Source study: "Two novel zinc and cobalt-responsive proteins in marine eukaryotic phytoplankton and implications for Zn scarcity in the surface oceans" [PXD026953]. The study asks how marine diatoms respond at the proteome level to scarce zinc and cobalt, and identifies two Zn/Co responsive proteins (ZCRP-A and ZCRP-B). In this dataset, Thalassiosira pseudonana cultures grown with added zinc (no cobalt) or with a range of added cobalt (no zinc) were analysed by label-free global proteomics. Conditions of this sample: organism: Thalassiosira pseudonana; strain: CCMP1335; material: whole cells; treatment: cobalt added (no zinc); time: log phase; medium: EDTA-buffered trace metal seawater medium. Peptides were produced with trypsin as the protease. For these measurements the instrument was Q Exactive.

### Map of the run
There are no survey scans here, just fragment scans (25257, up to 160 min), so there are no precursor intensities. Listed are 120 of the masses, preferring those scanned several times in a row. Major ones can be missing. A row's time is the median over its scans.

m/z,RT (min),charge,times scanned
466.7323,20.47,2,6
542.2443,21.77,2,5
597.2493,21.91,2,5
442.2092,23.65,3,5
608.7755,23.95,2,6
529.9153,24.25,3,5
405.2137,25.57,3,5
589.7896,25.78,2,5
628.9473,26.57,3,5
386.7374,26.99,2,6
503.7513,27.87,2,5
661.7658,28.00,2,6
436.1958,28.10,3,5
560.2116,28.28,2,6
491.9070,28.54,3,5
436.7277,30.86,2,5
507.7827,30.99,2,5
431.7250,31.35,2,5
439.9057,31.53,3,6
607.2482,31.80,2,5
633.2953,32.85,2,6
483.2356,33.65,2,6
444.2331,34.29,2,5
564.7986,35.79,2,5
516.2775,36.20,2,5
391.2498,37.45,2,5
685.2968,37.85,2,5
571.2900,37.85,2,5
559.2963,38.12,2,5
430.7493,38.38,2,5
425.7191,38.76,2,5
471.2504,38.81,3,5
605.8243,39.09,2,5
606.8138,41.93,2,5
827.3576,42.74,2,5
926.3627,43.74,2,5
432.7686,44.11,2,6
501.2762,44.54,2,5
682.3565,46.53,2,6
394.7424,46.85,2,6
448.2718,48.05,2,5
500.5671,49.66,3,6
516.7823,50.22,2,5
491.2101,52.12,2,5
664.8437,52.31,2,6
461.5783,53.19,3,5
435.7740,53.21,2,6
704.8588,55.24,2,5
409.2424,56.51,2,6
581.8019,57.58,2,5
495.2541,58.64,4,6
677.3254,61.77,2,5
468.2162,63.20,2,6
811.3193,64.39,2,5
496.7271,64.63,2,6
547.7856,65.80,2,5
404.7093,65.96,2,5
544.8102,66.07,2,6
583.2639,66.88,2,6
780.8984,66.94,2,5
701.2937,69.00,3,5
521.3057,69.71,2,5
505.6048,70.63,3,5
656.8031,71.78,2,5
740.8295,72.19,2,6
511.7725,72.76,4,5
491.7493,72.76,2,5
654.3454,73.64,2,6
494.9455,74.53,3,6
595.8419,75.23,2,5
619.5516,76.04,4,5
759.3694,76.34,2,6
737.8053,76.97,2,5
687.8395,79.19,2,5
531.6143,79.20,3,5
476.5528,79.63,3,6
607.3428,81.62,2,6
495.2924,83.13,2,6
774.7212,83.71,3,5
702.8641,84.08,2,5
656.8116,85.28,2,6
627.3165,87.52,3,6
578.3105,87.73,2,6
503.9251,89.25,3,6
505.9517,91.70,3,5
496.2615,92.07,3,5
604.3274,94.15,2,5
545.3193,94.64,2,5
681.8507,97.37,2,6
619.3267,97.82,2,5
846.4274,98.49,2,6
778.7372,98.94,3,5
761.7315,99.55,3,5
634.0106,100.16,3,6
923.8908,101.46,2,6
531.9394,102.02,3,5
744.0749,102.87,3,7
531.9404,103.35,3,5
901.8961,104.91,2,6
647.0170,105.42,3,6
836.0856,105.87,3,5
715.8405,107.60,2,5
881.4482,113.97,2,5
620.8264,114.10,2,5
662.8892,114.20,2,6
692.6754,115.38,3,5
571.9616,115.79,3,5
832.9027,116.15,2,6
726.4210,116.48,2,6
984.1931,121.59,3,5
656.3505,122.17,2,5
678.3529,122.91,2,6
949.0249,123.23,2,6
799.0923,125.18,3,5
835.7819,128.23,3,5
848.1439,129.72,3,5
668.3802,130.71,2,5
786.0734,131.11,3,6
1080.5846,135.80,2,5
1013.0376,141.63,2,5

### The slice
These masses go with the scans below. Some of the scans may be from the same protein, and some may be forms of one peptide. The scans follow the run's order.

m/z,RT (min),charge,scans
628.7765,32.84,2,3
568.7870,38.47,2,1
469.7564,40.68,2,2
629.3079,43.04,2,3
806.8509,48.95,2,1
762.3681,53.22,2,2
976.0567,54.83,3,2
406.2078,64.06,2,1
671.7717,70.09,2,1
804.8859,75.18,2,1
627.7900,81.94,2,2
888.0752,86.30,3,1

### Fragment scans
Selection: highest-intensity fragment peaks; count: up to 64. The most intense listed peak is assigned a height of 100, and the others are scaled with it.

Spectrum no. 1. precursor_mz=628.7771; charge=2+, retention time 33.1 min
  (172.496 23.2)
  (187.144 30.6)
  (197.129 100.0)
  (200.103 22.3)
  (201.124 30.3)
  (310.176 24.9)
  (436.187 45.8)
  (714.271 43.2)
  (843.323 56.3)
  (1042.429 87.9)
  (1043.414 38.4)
Leading candidate: LTAQEYDC(+57.02)EK - probable, 90%
Assigned peaks: 187.144 is a2, 197.129 is b2-H2O, 200.103 is int AQ, 436.187 is y3, 714.271 is y5, 843.323 is y6, 1042.429 is y8

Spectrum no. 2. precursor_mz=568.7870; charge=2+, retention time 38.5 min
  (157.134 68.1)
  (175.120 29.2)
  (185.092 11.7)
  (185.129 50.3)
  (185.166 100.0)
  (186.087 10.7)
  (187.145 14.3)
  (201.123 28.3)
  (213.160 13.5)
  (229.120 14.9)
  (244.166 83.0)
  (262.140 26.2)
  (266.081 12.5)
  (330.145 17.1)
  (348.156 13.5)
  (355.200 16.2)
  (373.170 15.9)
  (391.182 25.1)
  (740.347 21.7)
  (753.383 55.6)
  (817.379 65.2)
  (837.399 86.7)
Leading candidate: unknown

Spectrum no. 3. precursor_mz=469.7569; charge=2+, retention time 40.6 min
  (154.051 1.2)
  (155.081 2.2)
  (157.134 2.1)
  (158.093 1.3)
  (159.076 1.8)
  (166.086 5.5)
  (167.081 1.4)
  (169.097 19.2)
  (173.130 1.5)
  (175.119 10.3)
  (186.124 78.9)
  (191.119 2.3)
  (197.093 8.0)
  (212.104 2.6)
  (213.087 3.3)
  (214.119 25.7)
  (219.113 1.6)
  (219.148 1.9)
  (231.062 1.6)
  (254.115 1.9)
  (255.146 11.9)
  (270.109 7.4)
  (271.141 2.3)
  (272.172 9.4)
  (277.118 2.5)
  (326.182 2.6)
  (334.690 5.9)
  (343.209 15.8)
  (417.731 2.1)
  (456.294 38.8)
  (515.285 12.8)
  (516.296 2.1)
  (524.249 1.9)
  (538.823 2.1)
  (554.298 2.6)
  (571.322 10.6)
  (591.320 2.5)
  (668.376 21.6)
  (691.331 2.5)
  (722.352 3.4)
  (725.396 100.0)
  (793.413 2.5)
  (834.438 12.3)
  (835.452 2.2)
Leading candidate: NVGPDIAPR - secure, 99%
Assigned peaks: 155.081 is int GP, 158.093 is y1-NH3, 169.097 is int AP, 175.119 is y1, 186.124 is a2, 197.093 is b2-NH3, 213.087 is int PD, 214.119 is b2, 254.115 is b3-NH3, 255.146 is y2-NH3, 270.109 is int GPD, 271.141 is b3, 272.172 is y2, 326.182 is y3-NH3, 334.690 is y6²⁺, 343.209 is y3, 456.294 is y4, 554.298 is y5-NH3, 571.322 is y5, 668.376 is y6, 725.396 is y7

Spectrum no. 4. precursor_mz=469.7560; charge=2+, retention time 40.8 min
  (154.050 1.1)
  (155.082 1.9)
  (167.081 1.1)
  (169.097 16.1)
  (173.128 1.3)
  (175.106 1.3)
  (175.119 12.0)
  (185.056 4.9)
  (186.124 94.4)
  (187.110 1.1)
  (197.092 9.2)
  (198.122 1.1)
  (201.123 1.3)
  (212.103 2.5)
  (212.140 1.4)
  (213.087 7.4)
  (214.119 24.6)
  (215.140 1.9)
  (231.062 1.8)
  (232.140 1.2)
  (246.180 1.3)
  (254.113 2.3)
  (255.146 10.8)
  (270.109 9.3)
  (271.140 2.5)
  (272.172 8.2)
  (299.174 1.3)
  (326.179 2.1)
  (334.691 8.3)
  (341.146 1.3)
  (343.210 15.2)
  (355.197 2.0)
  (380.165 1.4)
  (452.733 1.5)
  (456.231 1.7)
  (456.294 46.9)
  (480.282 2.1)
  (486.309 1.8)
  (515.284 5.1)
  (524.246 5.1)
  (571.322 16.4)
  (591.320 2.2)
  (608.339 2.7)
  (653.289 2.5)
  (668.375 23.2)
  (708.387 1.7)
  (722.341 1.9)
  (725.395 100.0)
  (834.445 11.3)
Same precursor as scan 3 and at about the same time. The peaks in common include scan 3's y1, y2, y3, y4, y5, y6, y6²⁺ and y7.
Leading candidate: NVGPDIAPR - secure, 99%
Assigned peaks: 155.082 is int GP, 169.097 is int AP, 175.119 is y1, 186.124 is a2, 197.092 is b2-NH3, 213.087 is int PD, 214.119 is b2, 254.113 is b3-NH3, 255.146 is y2-NH3, 270.109 is int GPD, 271.140 is b3, 272.172 is y2, 326.179 is y3-NH3, 334.691 is y6²⁺, 343.210 is y3, 456.294 is y4, 571.322 is y5, 668.375 is y6, 725.395 is y7

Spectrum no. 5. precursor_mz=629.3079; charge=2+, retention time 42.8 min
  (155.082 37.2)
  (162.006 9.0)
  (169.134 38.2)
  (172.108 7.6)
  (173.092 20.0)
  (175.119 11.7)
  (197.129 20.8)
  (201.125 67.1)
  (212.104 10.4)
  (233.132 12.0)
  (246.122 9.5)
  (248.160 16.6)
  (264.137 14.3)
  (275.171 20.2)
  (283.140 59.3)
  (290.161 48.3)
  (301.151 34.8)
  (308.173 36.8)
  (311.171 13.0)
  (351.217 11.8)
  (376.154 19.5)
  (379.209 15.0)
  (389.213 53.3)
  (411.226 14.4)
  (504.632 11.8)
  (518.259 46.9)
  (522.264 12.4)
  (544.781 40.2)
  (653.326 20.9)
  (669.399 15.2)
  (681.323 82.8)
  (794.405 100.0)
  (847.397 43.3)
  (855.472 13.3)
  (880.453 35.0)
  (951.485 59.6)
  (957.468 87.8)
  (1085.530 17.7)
Leading candidate: ATQYLYENGAK - secure, 99%
Assigned peaks: 155.082 is b2-H2O, 173.092 is b2, 201.125 is y2-NH3, 275.171 is y3, 283.140 is b3-H2O, 301.151 is b3, 389.213 is y4, 518.259 is y5, 681.323 is y6, 794.405 is y7, 957.468 is y8, 1085.530 is y9

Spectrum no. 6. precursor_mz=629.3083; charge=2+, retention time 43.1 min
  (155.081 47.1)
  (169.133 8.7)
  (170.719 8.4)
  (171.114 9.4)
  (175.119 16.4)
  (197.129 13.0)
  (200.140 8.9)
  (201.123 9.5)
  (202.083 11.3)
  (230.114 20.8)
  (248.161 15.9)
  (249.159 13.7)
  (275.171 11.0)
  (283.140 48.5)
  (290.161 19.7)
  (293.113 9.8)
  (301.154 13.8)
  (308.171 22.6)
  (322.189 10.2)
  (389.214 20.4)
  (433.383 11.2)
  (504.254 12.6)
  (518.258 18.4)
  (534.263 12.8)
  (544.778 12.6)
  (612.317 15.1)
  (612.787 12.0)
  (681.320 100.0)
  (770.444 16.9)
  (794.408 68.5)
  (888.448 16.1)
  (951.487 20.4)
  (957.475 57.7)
Same precursor as scan 5 and at about the same time. Shared peaks include that scan's b3, y3, y4, y5, y6, y7 and y8.
Leading candidate: ATQYLYENGAK - secure, 99%
Assigned peaks: 155.081 is b2-H2O, 200.140 is y2-H2O, 201.123 is y2-NH3, 230.114 is int TQ, 275.171 is y3, 283.140 is b3-H2O, 293.113 is int YE, 301.154 is b3, 389.214 is y4, 518.258 is y5, 534.263 is y9-H2O²⁺, 681.320 is y6, 794.408 is y7, 957.475 is y8

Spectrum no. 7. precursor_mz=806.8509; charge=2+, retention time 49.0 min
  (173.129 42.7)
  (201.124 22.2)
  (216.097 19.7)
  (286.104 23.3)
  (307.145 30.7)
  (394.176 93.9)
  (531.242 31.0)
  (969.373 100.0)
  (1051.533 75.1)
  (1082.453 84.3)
Leading candidate: SSENLIDSNC(+57.02)VSC(+57.02)K - probable, 90%
Assigned peaks: 286.104 is b3-H2O, 307.145 is y2, 394.176 is y3, 531.242 is b5, 969.373 is y8, 1082.453 is y9

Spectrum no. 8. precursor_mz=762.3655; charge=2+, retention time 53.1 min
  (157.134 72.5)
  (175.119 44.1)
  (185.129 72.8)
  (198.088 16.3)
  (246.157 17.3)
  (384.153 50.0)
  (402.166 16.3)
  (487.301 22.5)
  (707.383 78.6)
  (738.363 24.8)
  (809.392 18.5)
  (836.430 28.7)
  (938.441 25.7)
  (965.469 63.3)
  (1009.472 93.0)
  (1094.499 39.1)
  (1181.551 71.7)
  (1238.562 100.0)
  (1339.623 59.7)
Leading candidate: ALTGSEEEGYQIAR - probable, 90%
Assigned peaks: 157.134 is a2, 175.119 is y1, 185.129 is b2, 246.157 is y2, 487.301 is y4, 707.383 is y6, 836.430 is y7, 965.469 is y8, 1094.499 is y9, 1181.551 is y10, 1238.562 is y11, 1339.623 is y12

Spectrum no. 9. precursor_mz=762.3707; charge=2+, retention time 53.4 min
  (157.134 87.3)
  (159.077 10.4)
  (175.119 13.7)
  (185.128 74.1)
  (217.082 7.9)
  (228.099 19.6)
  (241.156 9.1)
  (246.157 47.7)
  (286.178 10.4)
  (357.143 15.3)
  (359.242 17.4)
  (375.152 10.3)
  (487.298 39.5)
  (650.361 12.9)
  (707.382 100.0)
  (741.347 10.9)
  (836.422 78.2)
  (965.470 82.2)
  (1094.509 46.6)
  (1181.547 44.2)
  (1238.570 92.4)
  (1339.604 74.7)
The same precursor as scan 8 and at about the same time. The peaks in common include scan 8's y4, y6, y7, y8, y9, y10, y11 and y12.
Leading candidate: ALTGSEEEGYQIAR - secure, 99%
Assigned peaks: 157.134 is a2, 159.077 is int TG, 175.119 is y1, 185.128 is b2, 217.082 is int SE, 246.157 is y2, 286.178 is b3, 359.242 is y3, 375.152 is int TGSE, 487.298 is y4, 650.361 is y5, 707.382 is y6, 836.422 is y7, 965.470 is y8, 1094.509 is y9, 1181.547 is y10, 1238.570 is y11, 1339.604 is y12

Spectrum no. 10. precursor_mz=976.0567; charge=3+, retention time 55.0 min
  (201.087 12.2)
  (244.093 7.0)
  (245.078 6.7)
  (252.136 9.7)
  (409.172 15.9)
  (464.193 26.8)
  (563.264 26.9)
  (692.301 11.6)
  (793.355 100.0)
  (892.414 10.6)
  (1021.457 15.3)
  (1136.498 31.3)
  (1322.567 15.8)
Leading candidate: EPAEYDENNNGDQQDADEVTEVC(+57.02)ER - probable, 90%
Assigned peaks: 201.087 is int AE, 244.093 is int EN, 245.078 is int DE, 409.172 is b4-H2O, 464.193 is y3, 563.264 is y4, 692.301 is y5, 793.355 is y6, 892.414 is y7, 1021.457 is y8, 1136.498 is y9, 1322.567 is y11

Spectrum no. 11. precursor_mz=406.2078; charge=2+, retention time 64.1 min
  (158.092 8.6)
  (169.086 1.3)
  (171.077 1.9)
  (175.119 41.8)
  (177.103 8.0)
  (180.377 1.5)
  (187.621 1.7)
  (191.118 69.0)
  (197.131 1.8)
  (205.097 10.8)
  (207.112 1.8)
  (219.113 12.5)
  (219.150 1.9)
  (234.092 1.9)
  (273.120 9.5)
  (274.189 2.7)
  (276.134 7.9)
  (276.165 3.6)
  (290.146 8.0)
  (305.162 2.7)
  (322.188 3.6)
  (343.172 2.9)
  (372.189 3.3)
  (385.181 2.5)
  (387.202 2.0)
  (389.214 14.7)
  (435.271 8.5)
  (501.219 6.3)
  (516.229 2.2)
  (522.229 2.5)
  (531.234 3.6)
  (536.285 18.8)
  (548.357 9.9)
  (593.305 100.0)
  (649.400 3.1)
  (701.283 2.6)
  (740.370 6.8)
Leading candidate: AFGFVDR - secure, 99%
Assigned peaks: 158.092 is y1-NH3, 175.119 is y1, 177.103 is int FG-CO, 191.118 is a2, 205.097 is int FG, 219.113 is b2, 273.120 is y2-NH3, 276.134 is b3, 290.146 is y2, 372.189 is y3-NH3, 389.214 is y3, 536.285 is y4, 593.305 is y5, 740.370 is y6

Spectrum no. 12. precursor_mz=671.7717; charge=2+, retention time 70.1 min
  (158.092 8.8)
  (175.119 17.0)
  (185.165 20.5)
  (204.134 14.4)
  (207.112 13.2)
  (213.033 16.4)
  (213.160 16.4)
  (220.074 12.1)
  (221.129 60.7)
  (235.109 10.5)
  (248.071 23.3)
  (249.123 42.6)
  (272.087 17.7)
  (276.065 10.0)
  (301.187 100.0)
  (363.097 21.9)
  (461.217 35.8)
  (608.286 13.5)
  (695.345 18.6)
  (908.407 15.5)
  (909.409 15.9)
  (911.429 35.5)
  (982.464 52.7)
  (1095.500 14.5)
Leading candidate: SC(+57.02)DAGGWFC(+57.02)PGK at M+1 - secure, 99%
Assigned peaks: 204.134 is y2, 220.074 is a2, 248.071 is b2, 301.187 is y3, 363.097 is b3, 461.217 is y4, 608.286 is y5, 908.407 is y8, 909.409 is y8 M+1

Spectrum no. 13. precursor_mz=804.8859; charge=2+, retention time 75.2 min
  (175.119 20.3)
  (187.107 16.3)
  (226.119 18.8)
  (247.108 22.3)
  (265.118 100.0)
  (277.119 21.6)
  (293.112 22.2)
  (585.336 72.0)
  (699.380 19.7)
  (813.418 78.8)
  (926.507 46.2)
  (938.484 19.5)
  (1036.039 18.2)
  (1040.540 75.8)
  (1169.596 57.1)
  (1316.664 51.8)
Leading candidate: EYFENLNNPELAR - secure, 99%
Assigned peaks: 175.119 is y1, 265.118 is a2, 277.119 is int FE, 293.112 is b2, 585.336 is y5, 699.380 is y6, 813.418 is y7, 926.507 is y8, 1040.540 is y9, 1169.596 is y10, 1316.664 is y11

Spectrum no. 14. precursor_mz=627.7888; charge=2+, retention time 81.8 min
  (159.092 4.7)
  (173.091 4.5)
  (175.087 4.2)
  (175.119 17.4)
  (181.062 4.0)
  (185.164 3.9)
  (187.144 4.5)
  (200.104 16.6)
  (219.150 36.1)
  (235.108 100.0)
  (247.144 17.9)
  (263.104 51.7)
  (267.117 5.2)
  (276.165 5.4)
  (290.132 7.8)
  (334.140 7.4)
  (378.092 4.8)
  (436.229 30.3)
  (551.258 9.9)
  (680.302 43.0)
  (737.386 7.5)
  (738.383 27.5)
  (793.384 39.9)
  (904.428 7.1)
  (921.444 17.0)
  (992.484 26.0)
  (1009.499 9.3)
Leading candidate: DFAQLEDFNR - secure, 99%
Assigned peaks: 175.119 is y1, 200.104 is int AQ, 235.108 is a2, 263.104 is b2, 334.140 is b3, 436.229 is y3, 551.258 is y4, 680.302 is y5, 793.384 is y6, 921.444 is y7, 992.484 is y8

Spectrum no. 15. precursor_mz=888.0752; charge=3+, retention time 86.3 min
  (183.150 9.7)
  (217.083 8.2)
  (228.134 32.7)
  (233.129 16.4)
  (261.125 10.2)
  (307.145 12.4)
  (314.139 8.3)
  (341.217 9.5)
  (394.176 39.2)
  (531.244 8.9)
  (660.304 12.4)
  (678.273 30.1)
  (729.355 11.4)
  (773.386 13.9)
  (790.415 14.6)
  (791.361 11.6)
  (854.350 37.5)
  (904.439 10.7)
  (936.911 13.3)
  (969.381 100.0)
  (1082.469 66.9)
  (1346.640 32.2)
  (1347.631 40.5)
Compared with scan 7, this peptide measures about 1049.52 Da heavier. Shared peaks include that scan's y2, y3, y8 and y9.
Leading candidate: LNYGQTLPYSSENLIDSNC(+57.02)VSC(+57.02)K - probable, 90%
Assigned peaks: 217.083 is int SE, 228.134 is b2, 233.129 is int PY-CO, 261.125 is int PY, 307.145 is y2, 341.217 is int NLI, 394.176 is y3, 660.304 is b6-NH3, 678.273 is int PYSSEN, 773.386 is b7-NH3, 790.415 is b7, 854.350 is y7, 936.911 is y16²⁺, 969.381 is y8, 1082.469 is y9

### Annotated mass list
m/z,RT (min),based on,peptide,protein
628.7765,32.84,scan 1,LTAQEYDC(+57.02)EK,Uncharacterized protein (B8BZJ8)
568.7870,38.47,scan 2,unknown,-
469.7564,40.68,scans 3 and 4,NVGPDIAPR,Uncharacterized protein (B8BUC8)
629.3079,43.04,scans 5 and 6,ATQYLYENGAK,dolichyl-diphosphooligosaccharide--protein glycotransferase (B8C135)
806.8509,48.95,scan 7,SSENLIDSNC(+57.02)VSC(+57.02)K,Uncharacterized protein (B8BZJ8)
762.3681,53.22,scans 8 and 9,ALTGSEEEGYQIAR,dolichyl-diphosphooligosaccharide--protein glycotransferase (B8C135)
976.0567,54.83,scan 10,EPAEYDENNNGDQQDADEVTEVC(+57.02)ER,Uncharacterized protein (B8BZJ8)
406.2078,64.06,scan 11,AFGFVDR,dolichyl-diphosphooligosaccharide--protein glycotransferase (B8C135)
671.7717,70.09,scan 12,SC(+57.02)DAGGWFC(+57.02)PGK at M+1,dolichyl-diphosphooligosaccharide--protein glycotransferase (B8C135)
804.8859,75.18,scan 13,EYFENLNNPELAR,dolichyl-diphosphooligosaccharide--protein glycotransferase (B8C135)
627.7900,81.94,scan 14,DFAQLEDFNR,dolichyl-diphosphooligosaccharide--protein glycotransferase (B8C135)
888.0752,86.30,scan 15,LNYGQTLPYSSENLIDSNC(+57.02)VSC(+57.02)K,Uncharacterized protein (B8BZJ8)

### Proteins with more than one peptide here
- Scans 1, 7, 10 and 15: 4 peptides of Uncharacterized protein (THAPSDRAFT_4536, B8BZJ8, Thalassiosira pseudonana). These scans cover residues 140-149 and 281-328 of its 416 residues.
- Scans 5, 6, 8, 9, 11, 12, 13 and 14: 6 peptides of dolichyl-diphosphooligosaccharide--protein glycotransferase (THAPSDRAFT_4160, B8C135, Thalassiosira pseudonana). These scans cover residues 63-73, 654-667, 710-716, 780-791, 805-814 and 824-836 of its 951 residues.